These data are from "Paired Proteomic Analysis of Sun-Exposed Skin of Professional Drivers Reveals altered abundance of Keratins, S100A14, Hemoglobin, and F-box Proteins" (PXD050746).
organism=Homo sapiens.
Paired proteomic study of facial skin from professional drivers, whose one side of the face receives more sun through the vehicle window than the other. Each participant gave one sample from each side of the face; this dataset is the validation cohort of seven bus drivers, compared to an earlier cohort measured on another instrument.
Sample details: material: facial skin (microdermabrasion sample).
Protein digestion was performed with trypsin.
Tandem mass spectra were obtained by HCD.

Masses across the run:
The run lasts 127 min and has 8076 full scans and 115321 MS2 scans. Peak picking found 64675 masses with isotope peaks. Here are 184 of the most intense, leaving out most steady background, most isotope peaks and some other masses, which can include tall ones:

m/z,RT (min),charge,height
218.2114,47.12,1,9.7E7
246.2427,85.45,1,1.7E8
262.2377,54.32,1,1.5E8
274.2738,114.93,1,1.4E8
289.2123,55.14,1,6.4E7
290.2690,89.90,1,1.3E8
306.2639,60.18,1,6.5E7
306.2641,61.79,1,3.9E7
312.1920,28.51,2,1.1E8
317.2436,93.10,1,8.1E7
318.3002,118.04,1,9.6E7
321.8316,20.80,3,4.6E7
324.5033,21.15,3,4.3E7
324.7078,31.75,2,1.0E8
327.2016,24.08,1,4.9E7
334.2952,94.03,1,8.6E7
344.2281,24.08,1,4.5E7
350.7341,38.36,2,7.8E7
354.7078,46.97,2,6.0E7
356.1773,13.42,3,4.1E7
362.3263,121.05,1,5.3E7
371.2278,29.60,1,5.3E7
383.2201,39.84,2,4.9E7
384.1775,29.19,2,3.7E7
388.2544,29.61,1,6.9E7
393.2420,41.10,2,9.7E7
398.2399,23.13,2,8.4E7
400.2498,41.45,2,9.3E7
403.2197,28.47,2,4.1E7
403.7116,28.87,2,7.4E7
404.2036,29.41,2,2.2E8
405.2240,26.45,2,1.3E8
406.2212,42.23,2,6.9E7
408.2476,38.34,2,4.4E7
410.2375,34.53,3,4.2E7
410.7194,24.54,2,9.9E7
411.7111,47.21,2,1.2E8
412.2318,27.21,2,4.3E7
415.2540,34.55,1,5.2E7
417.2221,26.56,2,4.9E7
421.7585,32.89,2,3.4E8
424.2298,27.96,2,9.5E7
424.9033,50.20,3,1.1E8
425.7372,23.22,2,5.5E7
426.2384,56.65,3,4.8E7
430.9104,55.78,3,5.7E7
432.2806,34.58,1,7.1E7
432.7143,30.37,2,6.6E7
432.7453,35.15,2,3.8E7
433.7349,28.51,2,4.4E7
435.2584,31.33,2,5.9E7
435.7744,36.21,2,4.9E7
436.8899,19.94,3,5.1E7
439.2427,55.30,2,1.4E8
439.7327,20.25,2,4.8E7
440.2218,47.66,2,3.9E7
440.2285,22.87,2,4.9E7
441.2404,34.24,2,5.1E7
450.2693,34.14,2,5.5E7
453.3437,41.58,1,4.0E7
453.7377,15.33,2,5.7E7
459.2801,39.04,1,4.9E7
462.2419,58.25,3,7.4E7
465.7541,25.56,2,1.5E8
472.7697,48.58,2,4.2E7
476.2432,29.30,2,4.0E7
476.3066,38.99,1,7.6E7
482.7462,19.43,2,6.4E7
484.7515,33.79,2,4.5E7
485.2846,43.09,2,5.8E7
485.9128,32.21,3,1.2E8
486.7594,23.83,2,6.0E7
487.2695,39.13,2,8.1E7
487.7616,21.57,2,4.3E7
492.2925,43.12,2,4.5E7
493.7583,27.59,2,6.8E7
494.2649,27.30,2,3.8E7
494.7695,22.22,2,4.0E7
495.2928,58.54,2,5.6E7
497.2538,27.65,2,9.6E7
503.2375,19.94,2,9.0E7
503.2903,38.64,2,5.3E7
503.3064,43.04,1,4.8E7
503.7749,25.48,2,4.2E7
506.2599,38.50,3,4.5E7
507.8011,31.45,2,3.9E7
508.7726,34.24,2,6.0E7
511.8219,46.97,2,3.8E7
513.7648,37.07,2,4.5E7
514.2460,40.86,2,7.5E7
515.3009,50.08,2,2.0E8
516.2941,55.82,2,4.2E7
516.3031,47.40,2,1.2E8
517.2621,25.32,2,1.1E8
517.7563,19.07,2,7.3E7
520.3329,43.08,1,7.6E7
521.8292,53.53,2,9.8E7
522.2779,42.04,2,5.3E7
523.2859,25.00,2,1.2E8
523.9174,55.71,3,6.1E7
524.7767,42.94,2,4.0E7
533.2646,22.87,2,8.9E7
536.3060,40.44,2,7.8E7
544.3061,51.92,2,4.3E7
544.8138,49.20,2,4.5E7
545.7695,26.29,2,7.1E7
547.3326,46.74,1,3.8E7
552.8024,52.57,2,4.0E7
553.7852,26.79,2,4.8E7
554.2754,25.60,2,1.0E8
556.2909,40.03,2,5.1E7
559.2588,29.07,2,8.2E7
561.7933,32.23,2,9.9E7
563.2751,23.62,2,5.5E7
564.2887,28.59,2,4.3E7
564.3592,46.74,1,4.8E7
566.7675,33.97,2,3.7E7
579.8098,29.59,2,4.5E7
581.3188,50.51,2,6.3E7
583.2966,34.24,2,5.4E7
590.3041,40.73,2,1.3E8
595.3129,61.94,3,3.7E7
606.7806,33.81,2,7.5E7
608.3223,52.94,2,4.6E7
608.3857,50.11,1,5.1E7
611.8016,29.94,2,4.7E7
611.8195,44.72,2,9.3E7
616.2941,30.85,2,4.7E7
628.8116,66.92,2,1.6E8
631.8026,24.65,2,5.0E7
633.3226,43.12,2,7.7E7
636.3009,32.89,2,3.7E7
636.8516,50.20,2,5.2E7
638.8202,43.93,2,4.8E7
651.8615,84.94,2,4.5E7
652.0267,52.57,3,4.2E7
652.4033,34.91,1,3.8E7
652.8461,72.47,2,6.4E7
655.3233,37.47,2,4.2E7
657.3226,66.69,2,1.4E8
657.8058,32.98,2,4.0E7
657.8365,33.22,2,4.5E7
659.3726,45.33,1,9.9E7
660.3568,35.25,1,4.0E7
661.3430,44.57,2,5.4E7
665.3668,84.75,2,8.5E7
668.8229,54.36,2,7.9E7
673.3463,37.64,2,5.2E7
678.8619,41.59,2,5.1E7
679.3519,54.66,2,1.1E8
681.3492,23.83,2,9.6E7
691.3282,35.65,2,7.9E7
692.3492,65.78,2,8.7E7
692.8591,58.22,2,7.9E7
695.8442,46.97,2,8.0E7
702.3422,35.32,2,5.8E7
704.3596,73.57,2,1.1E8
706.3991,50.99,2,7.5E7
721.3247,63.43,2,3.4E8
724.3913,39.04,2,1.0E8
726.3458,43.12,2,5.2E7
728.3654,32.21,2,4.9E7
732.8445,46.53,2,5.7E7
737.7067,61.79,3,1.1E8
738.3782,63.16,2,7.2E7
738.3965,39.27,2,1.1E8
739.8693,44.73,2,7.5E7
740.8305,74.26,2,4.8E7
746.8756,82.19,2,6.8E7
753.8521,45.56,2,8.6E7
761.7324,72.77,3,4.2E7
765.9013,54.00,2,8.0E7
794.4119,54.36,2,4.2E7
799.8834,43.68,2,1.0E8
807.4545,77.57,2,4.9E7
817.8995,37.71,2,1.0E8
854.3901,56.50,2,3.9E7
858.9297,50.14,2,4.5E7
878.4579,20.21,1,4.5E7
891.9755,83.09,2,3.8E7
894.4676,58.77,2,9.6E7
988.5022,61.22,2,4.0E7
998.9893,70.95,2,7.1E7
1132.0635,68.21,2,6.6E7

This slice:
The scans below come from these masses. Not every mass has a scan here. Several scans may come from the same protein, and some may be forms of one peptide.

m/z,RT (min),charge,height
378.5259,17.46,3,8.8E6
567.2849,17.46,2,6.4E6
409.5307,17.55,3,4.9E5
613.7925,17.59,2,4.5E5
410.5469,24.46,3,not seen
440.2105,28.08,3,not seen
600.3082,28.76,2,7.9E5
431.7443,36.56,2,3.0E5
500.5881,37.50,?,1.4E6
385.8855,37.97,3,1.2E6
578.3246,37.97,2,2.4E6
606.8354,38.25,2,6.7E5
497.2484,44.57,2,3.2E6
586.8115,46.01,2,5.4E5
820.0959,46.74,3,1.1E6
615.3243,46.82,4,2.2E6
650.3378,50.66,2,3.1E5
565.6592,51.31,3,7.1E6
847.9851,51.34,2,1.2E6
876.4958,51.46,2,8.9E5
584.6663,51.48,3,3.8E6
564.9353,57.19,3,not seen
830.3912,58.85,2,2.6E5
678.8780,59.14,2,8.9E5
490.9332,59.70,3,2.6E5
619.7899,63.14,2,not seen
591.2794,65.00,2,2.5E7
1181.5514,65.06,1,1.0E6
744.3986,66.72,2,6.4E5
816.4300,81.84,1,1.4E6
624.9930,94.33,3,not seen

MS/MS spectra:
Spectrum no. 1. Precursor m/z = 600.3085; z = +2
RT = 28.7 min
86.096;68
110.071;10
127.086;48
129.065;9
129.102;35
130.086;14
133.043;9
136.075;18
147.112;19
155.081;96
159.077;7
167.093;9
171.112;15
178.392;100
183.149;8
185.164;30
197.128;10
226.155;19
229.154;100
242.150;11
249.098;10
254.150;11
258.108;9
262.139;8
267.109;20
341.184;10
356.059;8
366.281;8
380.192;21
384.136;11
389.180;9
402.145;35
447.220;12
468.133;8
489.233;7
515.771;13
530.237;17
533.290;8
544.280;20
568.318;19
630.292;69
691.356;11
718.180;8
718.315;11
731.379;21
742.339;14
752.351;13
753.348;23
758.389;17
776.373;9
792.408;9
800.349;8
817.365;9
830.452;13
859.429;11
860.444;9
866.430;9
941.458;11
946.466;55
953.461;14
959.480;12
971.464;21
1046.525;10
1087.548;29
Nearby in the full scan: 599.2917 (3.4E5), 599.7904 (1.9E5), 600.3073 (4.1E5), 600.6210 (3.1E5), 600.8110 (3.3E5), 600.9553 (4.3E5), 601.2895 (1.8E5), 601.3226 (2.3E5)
What each peak is:
229.154  y2
389.180  y3
630.292  y6
758.389  y7
859.429  y8
946.466  y9
155.081  b2
254.150  b3
341.184  b4
971.464  b10
953.461  b10-H2O
127.086  a2
226.155  a3
197.128  int PV
402.145  int PGSC[+57.0215]
86.096  immonium L/I
133.043  immonium C(cam)
ID: GPVSTKPGSC[+57.0215]PI, probability 0.99

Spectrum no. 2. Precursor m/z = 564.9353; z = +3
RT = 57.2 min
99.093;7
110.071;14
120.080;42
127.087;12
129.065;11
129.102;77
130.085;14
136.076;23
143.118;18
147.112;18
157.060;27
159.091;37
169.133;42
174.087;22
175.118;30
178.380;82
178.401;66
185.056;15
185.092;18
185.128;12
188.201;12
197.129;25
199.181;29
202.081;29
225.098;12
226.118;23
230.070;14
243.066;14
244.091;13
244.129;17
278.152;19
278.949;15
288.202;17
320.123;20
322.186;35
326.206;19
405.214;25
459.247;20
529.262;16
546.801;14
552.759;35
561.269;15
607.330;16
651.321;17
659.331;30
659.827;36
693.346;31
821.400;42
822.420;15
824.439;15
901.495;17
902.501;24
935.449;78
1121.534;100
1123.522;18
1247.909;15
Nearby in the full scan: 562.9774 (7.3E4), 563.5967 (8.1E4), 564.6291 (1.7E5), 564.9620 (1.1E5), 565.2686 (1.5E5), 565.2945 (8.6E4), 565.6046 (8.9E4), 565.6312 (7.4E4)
What each peak is:
175.118  y1
322.186  y2
459.247  y3
693.346  y5
821.400  y6
935.449  y7
1121.534  y8
561.269  y8++
659.331  y10++
202.081  b2
552.759  y8-NH3++
185.056  b2-NH3
174.087  a2
110.071  immonium H
120.080  immonium F
159.091  immonium W
659.827  y10++ 13C
ID: NSSSPVWNQSFHFR, probability 0.99

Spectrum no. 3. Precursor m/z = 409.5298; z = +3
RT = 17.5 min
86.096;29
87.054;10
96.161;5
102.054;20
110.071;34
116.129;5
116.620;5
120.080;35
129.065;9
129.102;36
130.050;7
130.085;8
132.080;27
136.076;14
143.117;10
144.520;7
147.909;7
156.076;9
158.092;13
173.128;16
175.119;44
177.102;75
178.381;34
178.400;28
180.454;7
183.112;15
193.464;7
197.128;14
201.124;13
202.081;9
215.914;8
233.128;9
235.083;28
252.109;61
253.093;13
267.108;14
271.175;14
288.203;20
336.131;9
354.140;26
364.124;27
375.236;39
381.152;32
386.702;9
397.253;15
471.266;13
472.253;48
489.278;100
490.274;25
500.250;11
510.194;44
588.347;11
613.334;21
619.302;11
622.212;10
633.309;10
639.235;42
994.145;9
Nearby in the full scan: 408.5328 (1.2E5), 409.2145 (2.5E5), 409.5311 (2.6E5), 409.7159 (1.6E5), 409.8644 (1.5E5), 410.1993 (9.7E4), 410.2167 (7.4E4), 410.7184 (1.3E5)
What each peak is:
175.119  y1
288.203  y2
375.236  y3
489.278  y4
588.347  y5
252.109  b2
381.152  b3
510.194  b4
639.235  b5
158.092  y1-NH3
271.175  y2-NH3
471.266  y4-H2O
472.253  y4-NH3
235.083  b2-NH3
364.124  b3-NH3
622.212  b5-NH3
87.054  a1
173.128  int SL-CO
183.112  int SL-H2O
201.124  int SL
202.081  int NS
267.108  int HE
86.096  immonium L/I
102.054  immonium E
110.071  immonium H
ID: NHEEEVNSLR, probability 0.99

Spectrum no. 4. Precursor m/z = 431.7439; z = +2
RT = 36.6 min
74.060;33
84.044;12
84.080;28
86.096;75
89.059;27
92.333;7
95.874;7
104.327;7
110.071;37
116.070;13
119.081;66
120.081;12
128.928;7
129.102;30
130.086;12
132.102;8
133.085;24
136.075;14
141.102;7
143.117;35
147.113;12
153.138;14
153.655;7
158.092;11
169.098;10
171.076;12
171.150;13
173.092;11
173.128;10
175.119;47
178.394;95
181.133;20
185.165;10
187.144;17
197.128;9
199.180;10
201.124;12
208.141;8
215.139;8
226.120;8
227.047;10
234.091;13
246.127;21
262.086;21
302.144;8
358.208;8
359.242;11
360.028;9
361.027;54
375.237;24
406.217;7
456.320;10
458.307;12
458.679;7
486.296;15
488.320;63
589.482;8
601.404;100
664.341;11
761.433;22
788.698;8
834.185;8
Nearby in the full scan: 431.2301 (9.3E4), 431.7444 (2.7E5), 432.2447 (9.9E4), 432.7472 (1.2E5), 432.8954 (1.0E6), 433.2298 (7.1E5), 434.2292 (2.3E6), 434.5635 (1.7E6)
What each peak is:
175.119  y1
375.237  y3
488.320  y4
601.404  y5
761.433  y6
262.086  b2
158.092  y1-NH3
358.208  y3-NH3
74.060  a1
234.091  a2
86.096  immonium L/I
ID: TC[+57.0215]LLTVR, probability 0.98

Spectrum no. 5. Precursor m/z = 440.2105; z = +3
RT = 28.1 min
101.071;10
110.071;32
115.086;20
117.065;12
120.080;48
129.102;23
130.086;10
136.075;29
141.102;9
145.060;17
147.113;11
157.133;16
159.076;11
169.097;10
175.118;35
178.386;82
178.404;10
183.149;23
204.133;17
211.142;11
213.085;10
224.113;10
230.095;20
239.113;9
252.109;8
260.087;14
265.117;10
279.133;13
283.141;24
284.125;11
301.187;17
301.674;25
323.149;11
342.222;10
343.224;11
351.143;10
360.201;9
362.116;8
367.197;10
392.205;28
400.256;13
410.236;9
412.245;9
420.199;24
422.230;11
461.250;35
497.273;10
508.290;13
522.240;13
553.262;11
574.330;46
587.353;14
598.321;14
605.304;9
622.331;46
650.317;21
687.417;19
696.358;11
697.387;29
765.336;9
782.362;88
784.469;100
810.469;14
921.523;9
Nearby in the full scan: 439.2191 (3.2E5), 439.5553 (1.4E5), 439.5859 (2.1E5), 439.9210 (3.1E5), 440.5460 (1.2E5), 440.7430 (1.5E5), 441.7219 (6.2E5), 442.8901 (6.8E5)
What each peak is:
147.113  y1
204.133  y2
367.197  y3
553.262  y5
650.317  y6
323.149  b4
522.240  b6
129.102  y1-H2O
130.086  y1-NH3
101.071  a2
110.071  immonium H
120.080  immonium F
136.075  immonium Y
ID: GAHGAQFPDAYGK, probability 0.95

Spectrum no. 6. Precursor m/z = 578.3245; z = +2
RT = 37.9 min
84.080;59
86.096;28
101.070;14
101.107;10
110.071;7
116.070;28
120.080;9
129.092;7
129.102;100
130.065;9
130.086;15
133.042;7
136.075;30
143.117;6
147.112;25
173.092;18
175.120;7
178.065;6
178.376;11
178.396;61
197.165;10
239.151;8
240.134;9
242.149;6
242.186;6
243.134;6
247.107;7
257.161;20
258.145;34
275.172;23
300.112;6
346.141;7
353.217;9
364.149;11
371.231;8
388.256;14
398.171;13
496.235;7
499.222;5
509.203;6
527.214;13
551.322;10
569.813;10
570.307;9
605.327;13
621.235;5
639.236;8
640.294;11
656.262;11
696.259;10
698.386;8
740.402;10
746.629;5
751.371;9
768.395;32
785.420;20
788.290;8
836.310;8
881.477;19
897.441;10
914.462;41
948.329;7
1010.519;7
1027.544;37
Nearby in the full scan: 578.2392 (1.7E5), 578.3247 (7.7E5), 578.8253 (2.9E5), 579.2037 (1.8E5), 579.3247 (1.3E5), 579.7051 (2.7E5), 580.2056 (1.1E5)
What each peak is:
147.112  y1
275.172  y2
388.256  y3
551.322  y4
698.386  y5
785.420  y6
914.462  y7
1027.544  y8
242.186  b2
371.231  b3
605.327  b5
768.395  b6
881.477  b7
129.102  y1-H2O
130.086  y1-NH3
257.161  y2-H2O
258.145  y2-NH3
897.441  y7-NH3
1010.519  y8-NH3
353.217  b3-H2O
751.371  b6-NH3
101.107  a1
740.402  a6
569.813  precursor-NH3++
242.149  int IQ
243.134  int LE
346.141  int ESF-H2O
364.149  int ESF
398.171  int SFY
527.214  int ESFY
84.080  immonium K-NH3
86.096  immonium L/I
101.070  immonium Q
120.080  immonium F
136.075  immonium Y
ID: KLESFYIQK, probability 0.99

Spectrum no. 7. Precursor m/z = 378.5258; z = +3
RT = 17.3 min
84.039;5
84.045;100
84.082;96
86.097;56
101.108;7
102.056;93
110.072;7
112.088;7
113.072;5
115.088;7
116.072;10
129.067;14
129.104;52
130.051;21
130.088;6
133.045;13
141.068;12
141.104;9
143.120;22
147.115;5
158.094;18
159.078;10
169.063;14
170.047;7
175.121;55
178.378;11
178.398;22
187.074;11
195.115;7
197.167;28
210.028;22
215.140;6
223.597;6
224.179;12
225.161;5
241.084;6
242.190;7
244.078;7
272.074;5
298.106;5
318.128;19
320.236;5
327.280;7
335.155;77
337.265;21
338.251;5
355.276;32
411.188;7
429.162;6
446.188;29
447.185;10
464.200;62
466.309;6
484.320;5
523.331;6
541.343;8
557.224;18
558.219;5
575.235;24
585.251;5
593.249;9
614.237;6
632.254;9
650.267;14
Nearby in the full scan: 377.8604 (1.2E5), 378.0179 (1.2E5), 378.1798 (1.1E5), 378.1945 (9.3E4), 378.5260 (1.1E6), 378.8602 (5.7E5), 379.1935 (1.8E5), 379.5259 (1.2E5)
What each peak is:
175.121  y1
335.155  y2
464.200  y3
593.249  y4
650.267  y5
242.190  b2
355.276  b3
484.320  b4
541.343  b5
158.094  y1-NH3
318.128  y2-NH3
446.188  y3-H2O
223.597  y3-H2O++
575.235  y4-H2O
632.254  y5-H2O
224.179  b2-H2O
225.161  b2-NH3
337.265  b3-H2O
338.251  b3-NH3
466.309  b4-H2O
523.331  b5-H2O
101.108  a1
327.280  a3
159.078  int EG-CO
169.063  int EG-H2O
187.074  int EG
84.045  immonium E-H2O
84.082  immonium K-NH3
86.097  immonium L/I
102.056  immonium E
112.088  immonium R-NH3
133.045  immonium C(cam)
ID: KLLEGEEC[+57.0215]R, probability 0.99

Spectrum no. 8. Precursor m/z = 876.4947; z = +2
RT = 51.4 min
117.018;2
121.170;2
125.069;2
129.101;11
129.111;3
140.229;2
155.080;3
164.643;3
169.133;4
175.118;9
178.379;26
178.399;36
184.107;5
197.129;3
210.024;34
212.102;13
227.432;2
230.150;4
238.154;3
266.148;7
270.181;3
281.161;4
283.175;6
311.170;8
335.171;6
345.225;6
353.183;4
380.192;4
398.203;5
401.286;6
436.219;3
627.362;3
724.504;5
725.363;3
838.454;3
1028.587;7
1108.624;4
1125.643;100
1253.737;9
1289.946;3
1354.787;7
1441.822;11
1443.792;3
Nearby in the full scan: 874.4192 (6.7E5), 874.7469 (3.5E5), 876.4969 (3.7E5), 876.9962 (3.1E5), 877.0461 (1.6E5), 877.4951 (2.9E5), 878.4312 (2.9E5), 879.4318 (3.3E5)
What each peak is:
175.118  y1
401.286  y3
724.504  y6
1028.587  y9
1125.643  y10
1253.737  y11
627.362  y11++
1354.787  y12
1441.822  y13
212.102  b2
311.170  b3
398.203  b4
1108.624  y10-NH3
380.192  b4-H2O
184.107  a2
283.175  a3
155.080  int PG
169.133  int PV-CO
197.129  int PV
230.150  int TK
129.111  immonium R
ID: [+57.0215]-GPVSTKPGSC[+57.0215]PIILIR, probability 0.70

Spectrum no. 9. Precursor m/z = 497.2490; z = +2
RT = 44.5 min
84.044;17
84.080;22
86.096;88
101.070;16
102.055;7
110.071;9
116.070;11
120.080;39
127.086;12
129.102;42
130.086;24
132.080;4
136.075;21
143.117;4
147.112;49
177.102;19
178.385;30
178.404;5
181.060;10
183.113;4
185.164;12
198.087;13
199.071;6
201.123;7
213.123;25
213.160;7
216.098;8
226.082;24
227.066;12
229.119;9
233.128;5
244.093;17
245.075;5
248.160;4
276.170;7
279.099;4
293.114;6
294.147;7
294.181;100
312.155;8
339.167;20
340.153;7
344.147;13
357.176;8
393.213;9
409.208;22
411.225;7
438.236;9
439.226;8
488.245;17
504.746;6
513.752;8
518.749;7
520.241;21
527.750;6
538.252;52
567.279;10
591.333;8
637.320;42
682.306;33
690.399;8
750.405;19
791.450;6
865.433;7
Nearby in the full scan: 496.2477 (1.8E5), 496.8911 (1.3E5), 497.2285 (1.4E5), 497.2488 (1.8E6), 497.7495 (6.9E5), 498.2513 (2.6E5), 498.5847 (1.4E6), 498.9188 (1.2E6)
What each peak is:
147.112  y1
294.181  y2
409.208  y3
538.252  y4
637.320  y5
750.405  y6
865.433  y7
244.093  b2
357.176  b3
129.102  y1-H2O
130.086  y1-NH3
276.170  y2-H2O
520.241  y4-H2O
226.082  b2-H2O
227.066  b2-NH3
339.167  b3-H2O
340.153  b3-NH3
438.236  b4-H2O
567.279  b5-H2O
682.306  b6-H2O
101.070  a1
216.098  a2
488.245  precursor-H2O++
185.164  int LV-CO
201.123  int DL-CO
213.160  int LV
229.119  int DL
245.075  int ED
344.147  int VED
84.044  immonium E-H2O
84.080  immonium K-NH3
86.096  immonium L/I
102.055  immonium E
120.080  immonium F
ID: QDLVEDFK, probability 0.99

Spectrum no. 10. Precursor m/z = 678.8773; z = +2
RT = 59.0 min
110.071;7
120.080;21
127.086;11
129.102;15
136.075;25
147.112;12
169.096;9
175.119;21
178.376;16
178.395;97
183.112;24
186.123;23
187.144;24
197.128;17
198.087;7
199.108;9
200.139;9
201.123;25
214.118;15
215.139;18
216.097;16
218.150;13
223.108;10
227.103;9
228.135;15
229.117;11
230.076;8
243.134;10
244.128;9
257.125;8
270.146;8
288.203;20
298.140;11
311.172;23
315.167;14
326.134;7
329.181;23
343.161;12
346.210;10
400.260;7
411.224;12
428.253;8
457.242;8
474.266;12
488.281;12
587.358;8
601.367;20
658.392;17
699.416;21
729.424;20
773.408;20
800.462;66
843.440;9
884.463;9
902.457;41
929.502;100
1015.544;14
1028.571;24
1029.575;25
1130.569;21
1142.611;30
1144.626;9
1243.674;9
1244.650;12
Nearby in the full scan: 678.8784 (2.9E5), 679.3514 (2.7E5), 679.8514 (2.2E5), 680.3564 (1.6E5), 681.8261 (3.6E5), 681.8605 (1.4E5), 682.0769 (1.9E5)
What each peak is:
175.119  y1
288.203  y2
488.281  y4
601.367  y5
729.424  y6
800.462  y7
929.502  y8
1028.571  y9
1142.611  y10
1243.674  y11
215.139  b2
329.181  b3
428.253  b4
197.128  b2-H2O
311.172  b3-H2O
411.224  b4-NH3
187.144  a2
315.167  int TNV
343.161  int NVE
1029.575  y9 13C
ID: ITNVEAQLAEIR, probability 0.99

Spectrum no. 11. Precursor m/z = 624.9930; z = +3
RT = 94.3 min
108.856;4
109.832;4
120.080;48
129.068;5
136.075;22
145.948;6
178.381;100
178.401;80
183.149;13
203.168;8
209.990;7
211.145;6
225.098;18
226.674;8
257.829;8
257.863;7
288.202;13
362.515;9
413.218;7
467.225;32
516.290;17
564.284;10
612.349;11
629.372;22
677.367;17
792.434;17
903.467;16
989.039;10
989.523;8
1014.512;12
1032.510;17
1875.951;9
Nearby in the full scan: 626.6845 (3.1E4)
What each peak is:
288.202  y2
516.290  y4
629.372  y5
792.434  y6
467.225  b4
564.284  b5
677.367  b6
612.349  y5-NH3
903.467  y7-NH3
1032.510  y8-NH3
225.098  b2-H2O
183.149  int PL-CO
211.145  int PL
120.080  immonium F
136.075  immonium Y
ID: QNLE[-18.0106]PLFEQYINNLR, probability 0.55 or QNLEPLFE[-18.0106]QYINNLR, probability 0.30

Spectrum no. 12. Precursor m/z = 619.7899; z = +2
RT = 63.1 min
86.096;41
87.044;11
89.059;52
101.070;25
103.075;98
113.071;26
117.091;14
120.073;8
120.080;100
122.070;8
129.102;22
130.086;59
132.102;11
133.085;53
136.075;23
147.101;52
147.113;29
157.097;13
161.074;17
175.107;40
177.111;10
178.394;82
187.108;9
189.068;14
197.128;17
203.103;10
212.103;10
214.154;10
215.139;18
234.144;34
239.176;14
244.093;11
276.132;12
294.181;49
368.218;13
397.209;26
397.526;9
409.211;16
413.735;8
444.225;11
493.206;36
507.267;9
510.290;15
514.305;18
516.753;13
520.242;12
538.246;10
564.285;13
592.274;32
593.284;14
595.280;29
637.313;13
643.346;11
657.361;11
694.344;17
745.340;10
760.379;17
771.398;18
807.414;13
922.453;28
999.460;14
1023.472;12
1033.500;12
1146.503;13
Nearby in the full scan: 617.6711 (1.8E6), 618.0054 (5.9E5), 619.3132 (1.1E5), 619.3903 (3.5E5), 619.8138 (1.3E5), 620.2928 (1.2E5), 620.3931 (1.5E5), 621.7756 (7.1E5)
What each peak is:
147.113  y1
294.181  y2
409.211  y3
595.280  y4
694.344  y5
807.414  y6
922.453  y7
189.068  b2
129.102  y1-H2O
130.086  y1-NH3
1033.500  y8-NH3
516.753  y8-H2O++
161.074  a2
86.096  immonium L/I
101.070  immonium Q
120.080  immonium F
ID: GMQDLVE[+57.0215]DFK, probability 0.40 or GMQD[+57.0215]LVEDFK, probability 0.20

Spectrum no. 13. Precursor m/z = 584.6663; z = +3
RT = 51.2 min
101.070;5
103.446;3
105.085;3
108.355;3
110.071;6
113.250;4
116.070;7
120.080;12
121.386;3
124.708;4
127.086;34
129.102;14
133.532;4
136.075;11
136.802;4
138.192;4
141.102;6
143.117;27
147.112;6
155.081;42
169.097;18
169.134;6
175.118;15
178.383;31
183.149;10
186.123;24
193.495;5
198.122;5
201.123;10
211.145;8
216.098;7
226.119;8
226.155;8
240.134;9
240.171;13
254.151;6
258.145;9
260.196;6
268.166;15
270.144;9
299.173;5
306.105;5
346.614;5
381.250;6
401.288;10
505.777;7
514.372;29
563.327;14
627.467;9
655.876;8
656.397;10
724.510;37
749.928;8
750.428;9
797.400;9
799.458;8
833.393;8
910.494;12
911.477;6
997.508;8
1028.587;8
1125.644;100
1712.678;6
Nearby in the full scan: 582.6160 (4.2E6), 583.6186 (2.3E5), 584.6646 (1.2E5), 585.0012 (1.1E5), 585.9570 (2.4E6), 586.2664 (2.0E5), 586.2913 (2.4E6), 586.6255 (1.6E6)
What each peak is:
175.118  y1
401.288  y3
514.372  y4
627.467  y5
724.510  y6
1028.587  y9
1125.644  y10
563.327  y10++
655.876  y11++
749.928  y13++
799.458  y14++
155.081  b2
254.151  b3
127.086  a2
226.155  a3
183.149  int PI-CO
211.145  int PI
750.428  y13++ 13C
ID: GPVSTK[+57.0215]PGSC[+57.0215]PIILIR, probability 0.90

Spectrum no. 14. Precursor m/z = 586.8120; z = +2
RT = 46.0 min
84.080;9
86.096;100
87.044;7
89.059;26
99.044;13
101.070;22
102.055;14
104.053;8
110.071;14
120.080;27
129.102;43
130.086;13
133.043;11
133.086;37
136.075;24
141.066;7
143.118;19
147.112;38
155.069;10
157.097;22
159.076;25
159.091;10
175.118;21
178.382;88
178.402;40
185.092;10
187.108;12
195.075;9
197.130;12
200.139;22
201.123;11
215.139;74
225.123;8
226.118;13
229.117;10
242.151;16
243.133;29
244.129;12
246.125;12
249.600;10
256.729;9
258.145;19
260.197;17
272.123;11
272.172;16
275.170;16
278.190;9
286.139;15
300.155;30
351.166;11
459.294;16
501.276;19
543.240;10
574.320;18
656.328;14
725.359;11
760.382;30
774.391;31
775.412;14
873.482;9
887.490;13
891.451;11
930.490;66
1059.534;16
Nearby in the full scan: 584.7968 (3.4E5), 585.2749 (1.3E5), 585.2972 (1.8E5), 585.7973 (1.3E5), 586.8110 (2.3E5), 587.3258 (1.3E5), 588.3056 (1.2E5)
What each peak is:
147.112  y1
275.170  y2
459.294  y4
574.320  y5
760.382  y6
873.482  y7
930.490  y8
1059.534  y9
243.133  b2
300.155  b3
129.102  y1-H2O
130.086  y1-NH3
258.145  y2-NH3
225.123  b2-H2O
215.139  a2
84.080  immonium K-NH3
86.096  immonium L/I
101.070  immonium Q
102.055  immonium E
ID: LEGLE[+57.0215]DALQK, probability 0.75

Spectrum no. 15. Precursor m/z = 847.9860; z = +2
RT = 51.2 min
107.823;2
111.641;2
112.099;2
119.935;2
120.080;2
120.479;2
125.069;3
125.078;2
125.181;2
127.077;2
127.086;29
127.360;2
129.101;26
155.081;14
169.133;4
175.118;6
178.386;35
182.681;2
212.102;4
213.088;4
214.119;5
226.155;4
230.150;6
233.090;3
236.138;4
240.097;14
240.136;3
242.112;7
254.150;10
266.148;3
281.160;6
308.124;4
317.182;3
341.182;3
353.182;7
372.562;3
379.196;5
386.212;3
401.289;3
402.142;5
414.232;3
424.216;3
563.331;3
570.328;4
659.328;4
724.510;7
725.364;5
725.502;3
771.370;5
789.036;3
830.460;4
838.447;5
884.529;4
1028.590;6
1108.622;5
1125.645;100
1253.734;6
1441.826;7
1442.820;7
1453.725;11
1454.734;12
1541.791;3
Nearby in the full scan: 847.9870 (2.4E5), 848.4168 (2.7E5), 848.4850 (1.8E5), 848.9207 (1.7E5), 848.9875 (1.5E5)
Compared with scan 13, the neutral mass is about 57.02 Da lighter. The peaks in common include that scan's b2, b3, y1, y3, y6, y9, y10 and y10++.
What each peak is:
175.118  y1
401.289  y3
724.510  y6
884.529  y7
1028.590  y9
1125.645  y10
563.331  y10++
1253.734  y11
1441.826  y13
155.081  b2
254.150  b3
341.182  b4
570.328  b6
1108.622  y10-NH3
236.138  b3-H2O
424.216  b5-H2O
127.086  a2
226.155  a3
230.150  int TK
242.112  int PGS
317.182  int STK
402.142  int PGSC[+57.0215]
414.232  int STKP
1442.820  y13 13C
ID: GPVSTKPGSC[+57.0215]PIILIR, probability 0.99

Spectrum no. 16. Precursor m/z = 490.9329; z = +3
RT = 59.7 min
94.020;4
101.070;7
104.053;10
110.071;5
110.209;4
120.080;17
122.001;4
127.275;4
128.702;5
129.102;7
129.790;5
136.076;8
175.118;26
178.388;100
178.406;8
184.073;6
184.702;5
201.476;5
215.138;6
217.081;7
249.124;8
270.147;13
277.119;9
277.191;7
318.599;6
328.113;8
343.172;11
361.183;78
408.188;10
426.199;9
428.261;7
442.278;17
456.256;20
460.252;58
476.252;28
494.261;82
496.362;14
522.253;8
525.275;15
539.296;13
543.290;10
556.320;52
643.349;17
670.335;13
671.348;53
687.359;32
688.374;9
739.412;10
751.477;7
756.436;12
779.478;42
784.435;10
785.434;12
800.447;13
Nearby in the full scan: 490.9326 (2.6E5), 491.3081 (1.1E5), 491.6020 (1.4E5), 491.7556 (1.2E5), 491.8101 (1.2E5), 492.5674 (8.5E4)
What each peak is:
175.118  y1
442.278  y4
556.320  y5
687.359  y6
800.447  y7
343.172  b3
456.256  b4
543.290  b5
671.348  b6
784.435  b7
539.296  y5-NH3
270.147  y5-NH3++
670.335  y6-NH3
525.275  b5-H2O
428.261  a4
643.349  a6
756.436  a7
101.070  immonium Q
104.053  immonium M
ID: RDALSQLMNGPIR, probability 0.99

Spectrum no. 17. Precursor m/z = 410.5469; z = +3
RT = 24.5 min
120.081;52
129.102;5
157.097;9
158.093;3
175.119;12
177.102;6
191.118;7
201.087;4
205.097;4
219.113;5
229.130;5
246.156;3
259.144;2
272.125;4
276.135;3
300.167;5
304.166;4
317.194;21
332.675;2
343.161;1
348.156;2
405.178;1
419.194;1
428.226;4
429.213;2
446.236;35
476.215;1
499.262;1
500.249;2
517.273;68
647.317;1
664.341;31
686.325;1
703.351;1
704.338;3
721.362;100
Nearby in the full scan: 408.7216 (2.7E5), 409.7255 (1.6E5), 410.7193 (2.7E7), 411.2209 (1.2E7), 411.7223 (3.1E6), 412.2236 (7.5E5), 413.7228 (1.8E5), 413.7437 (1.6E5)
What each peak is:
175.119  y1
157.097  b2
343.161  b4
499.262  b5
158.093  y1-NH3
500.249  y9-NH3++
129.102  a2
ID: GVGERGGKPGC[+57.0215]R, probability 0.50 or GEAGVIGERGER, probability 0.10
Probably co-isolated: VGFAEAAR (2+, m/z 410.72): y2 246.156, b3 304.166, y3 317.194, y4 446.236, y5 517.273, y6 664.341, y7 721.362

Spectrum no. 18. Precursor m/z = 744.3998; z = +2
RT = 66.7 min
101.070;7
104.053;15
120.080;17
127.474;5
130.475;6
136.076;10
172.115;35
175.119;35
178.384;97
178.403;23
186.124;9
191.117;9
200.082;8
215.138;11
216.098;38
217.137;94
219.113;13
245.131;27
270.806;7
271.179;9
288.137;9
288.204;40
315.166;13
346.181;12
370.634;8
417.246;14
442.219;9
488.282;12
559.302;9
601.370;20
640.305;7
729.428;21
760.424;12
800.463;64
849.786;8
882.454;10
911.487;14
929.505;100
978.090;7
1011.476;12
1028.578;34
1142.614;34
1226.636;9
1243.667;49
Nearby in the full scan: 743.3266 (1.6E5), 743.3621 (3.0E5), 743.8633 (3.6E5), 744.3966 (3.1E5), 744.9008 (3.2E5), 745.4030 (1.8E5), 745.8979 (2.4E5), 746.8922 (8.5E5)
Relative to scan 10, the neutral mass is about 131.05 Da heavier. Shared peaks include scan 10's y4, y5, y6, y7, y8, y9, y10 and y11. Moved by the same mass: that scan's b2 to 346.181 (b3 here).
What each peak is:
175.119  y1
288.204  y2
417.246  y3
488.282  y4
601.370  y5
729.428  y6
800.463  y7
929.505  y8
1028.578  y9
1142.614  y10
1243.667  y11
245.131  b2
346.181  b3
271.179  y2-NH3
911.487  y8-H2O
1226.636  y11-NH3
442.219  b4-H2O
217.137  a2
215.138  int IT
216.098  int TN
315.166  int TNV
101.070  immonium Q
104.053  immonium M
ID: MITNVEAQLAEIR, probability 0.99

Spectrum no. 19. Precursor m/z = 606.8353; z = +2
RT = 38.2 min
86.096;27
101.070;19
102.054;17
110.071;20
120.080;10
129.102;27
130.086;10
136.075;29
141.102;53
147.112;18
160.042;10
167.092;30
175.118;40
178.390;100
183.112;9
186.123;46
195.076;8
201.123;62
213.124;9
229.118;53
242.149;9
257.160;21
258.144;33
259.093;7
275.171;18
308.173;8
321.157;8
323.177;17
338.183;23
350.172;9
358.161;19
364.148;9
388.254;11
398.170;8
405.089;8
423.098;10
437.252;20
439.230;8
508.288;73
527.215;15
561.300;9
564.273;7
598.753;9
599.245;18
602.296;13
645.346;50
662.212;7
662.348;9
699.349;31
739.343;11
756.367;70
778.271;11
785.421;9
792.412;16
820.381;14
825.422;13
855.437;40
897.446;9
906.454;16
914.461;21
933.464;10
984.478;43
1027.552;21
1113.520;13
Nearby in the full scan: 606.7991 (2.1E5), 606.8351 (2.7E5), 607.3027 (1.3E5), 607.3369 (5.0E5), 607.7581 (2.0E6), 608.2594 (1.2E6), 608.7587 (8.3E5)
What each peak is:
147.112  y1
275.171  y2
388.254  y3
785.421  y6
914.461  y7
1027.552  y8
186.123  b1
258.144  b4++
662.348  b5
129.102  y1-H2O
130.086  y1-NH3
257.160  y2-H2O
364.148  int ESF
398.170  int SFY
527.215  int ESFY
86.096  immonium L/I
101.070  immonium Q
102.054  immonium E
120.080  immonium F
136.075  immonium Y
ID: [+57.0215]-KLESFYIQK, probability 0.45 or K[+57.0215]LESFYIQK, probability 0.40

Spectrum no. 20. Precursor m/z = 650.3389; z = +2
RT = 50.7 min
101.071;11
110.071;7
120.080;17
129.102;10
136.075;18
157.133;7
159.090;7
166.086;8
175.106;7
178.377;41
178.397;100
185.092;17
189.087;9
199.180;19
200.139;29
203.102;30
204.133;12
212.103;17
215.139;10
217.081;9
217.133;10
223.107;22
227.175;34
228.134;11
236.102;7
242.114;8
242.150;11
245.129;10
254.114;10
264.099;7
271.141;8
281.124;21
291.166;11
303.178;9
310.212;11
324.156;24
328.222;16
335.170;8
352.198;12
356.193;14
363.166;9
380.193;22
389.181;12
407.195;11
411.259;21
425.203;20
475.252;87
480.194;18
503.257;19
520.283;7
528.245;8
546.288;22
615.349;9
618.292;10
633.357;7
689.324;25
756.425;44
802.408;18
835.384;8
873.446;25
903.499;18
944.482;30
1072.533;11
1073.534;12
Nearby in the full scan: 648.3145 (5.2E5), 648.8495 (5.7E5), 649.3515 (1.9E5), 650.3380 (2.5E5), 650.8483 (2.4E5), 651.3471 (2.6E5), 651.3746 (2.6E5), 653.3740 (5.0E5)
What each peak is:
303.178  y2
503.257  y4
618.292  y5
689.324  y6
802.408  y7
873.446  y8
944.482  y9
1072.533  y10
228.134  b2
356.193  b3
200.139  a2
101.071  immonium Q
1073.534  y10 13C
ID: NLQAAIADAEQR, probability 0.99

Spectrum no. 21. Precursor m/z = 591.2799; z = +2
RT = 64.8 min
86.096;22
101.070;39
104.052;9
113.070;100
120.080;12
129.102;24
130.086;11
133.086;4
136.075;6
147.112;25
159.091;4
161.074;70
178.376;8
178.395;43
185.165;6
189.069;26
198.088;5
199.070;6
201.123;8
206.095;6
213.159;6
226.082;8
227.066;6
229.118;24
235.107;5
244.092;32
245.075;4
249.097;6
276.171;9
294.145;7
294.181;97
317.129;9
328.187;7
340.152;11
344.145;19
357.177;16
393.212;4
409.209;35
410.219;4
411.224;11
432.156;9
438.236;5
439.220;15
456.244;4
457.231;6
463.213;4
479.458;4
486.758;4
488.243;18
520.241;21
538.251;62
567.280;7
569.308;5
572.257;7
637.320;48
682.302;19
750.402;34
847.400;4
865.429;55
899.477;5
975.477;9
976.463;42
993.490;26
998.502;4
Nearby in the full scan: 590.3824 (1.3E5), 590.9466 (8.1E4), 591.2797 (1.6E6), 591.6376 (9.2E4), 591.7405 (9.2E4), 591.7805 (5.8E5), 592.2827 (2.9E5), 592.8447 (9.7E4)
Compared with scan 9, the neutral mass is about 188.06 Da heavier. Recurring here: that scan's y1, y2, y3, y4, y5, y6 and y7. Moved by the same mass: that scan's b2 to 432.156 (b4 here).
What each peak is:
147.112  y1
294.181  y2
409.209  y3
538.251  y4
637.320  y5
750.402  y6
865.429  y7
993.490  y8
189.069  b2
317.129  b3
432.156  b4
129.102  y1-H2O
130.086  y1-NH3
276.171  y2-H2O
520.241  y4-H2O
975.477  y8-H2O
976.463  y8-NH3
488.243  y8-H2O++
161.074  a2
185.165  int LV-CO
201.123  int DL-CO
213.159  int LV
227.066  int ED-H2O
229.118  int DL
244.092  int QD
245.075  int ED
328.187  int DLV
344.145  int VED
357.177  int QDL
456.244  int QDLV
457.231  int DLVE
86.096  immonium L/I
101.070  immonium Q
104.052  immonium M
120.080  immonium F
ID: GMQDLVEDFK, probability 0.99

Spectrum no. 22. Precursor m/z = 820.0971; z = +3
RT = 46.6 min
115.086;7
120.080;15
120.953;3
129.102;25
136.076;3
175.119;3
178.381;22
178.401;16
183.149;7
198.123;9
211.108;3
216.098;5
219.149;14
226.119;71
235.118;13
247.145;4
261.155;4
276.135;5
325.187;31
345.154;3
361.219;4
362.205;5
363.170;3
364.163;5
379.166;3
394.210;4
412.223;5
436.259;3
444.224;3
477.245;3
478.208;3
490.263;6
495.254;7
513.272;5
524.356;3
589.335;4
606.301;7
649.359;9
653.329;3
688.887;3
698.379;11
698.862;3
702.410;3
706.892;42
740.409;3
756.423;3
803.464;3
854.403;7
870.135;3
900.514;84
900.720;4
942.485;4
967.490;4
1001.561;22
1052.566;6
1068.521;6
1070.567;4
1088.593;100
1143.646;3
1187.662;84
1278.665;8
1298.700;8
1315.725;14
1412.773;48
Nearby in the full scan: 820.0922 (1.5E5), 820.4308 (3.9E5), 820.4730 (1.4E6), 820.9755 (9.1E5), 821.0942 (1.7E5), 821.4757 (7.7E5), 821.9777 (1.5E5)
What each peak is:
261.155  y2
362.205  y3
490.263  y4
653.329  y5
854.403  y7
967.490  y8
1068.521  y9
1278.665  y11
942.485  y16++
247.145  b2
129.102  y1-H2O
444.224  b4-H2O
219.149  a2
120.080  immonium F
136.076  immonium Y
ID: VFQSLPHENKPLTLSNYQTNK, probability 0.90
Probably co-isolated: KVPQVSTPTLVEVSR (2+, m/z 820.47): y1 175.119, y3 361.219, y5 589.335, y7 803.464, y8 900.514, y9 1001.561, y10 1088.593, y11 1187.662, y12 1315.725, y13 1412.773

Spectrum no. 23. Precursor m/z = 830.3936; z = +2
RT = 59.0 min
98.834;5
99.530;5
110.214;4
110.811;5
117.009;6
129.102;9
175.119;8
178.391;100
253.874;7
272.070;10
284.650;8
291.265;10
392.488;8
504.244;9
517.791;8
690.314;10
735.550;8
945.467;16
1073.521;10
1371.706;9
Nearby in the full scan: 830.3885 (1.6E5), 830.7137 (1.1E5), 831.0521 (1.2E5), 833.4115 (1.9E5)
What each peak is:
175.119  y1
504.244  y4
690.314  y6
945.467  y9
1073.521  y10
1371.706  y13
272.070  b2-NH3
ID: QC[+57.0215]ANLQAAIADAEQ[+0.9840]R, probability 0.85

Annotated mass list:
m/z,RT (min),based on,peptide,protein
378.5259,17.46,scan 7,KLLEGEEC[+57.0215]R,KRT6A (or a close relative)
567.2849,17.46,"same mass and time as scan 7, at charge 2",KLLEGEEC[+57.0215]R,KRT6A (or a close relative)
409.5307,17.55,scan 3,NHEEEVNSLR,KRT35 (or a close relative)
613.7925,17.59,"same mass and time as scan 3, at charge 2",NHEEEVNSLR,KRT35 (or a close relative)
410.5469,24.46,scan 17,GVGERGGKPGC[+57.0215]R (uncertain),-
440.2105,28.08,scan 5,GAHGAQFPDAYGK,TMEM256
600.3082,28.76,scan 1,GPVSTKPGSC[+57.0215]PI,PI3
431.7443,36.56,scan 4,TC[+57.0215]LLTVR,PLA2G4B
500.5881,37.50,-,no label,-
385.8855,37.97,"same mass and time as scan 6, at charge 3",KLESFYIQK,HEXB
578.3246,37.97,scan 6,KLESFYIQK,HEXB
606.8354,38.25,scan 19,[+57.0215]-KLESFYIQK (site uncertain),HEXB
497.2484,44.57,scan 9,QDLVEDFK,KRT6A (or a close relative)
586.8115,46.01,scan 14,LEGLE[+57.0215]DALQK (uncertain),"KRT6A (or a close relative), if the peptide is right"
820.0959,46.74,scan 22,VFQSLPHENKPLTLSNYQTNK,CSTB
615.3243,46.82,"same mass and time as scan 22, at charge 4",VFQSLPHENKPLTLSNYQTNK,CSTB
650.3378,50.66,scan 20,NLQAAIADAEQR,KRT6A (or a close relative)
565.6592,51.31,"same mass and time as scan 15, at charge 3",GPVSTKPGSC[+57.0215]PIILIR,PI3
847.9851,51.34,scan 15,GPVSTKPGSC[+57.0215]PIILIR,PI3
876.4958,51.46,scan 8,[+57.0215]-GPVSTKPGSC[+57.0215]PIILIR (uncertain),"PI3, if the peptide is right"
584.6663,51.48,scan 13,GPVSTK[+57.0215]PGSC[+57.0215]PIILIR,PI3
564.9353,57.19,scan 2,NSSSPVWNQSFHFR,PLA2G4B
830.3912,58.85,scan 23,QC[+57.0215]ANLQAAIADAEQ[+0.9840]R,KRT6A (or a close relative)
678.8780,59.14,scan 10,ITNVEAQLAEIR,KRT35 (or a close relative)
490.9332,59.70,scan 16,RDALSQLMNGPIR,SCPEP1
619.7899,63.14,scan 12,GMQDLVE[+57.0215]DFK (only a guess),"KRT6A (or a close relative), if the peptide is right"
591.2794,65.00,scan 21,GMQDLVEDFK,KRT6A (or a close relative)
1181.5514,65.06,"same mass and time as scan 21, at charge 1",GMQDLVEDFK,KRT6A (or a close relative)
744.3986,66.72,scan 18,MITNVEAQLAEIR,KRT35 (or a close relative)
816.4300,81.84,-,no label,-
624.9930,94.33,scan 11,QNLE[-18.0106]PLFEQYINNLR (uncertain),"KRT6A (or a close relative), if the peptide is right"

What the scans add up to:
- Scans 1, 13 and 15: 2 peptides of Elafin (PI3, P19957). These scans cover residues 67-82 of its 117 residues. Scan 8 may belong here too.
- Scans 2 and 4: 2 peptides of Cytosolic phospholipase A2 beta (PLA2G4B, P0C869). These scans cover residues 9-15 and 54-67 of its 781 residues.
- Scans 3, 10 and 18: 3 peptides of Keratin, type I cuticular Ha5 (KRT35, Q92764). These scans cover residues 234-243 and 358-370 of its 455 residues. 2 of the peptides could also come from a close relative.
- Scans 7, 9, 20, 21 and 23: 5 peptides of Keratin, type II cytoskeletal 6A (KRT6A, P02538). These scans cover residues 241-250, 401-415 and 467-475 of its 564 residues. 4 of the peptides could also come from a close relative. Scans 11, 12 and 14 may belong here too.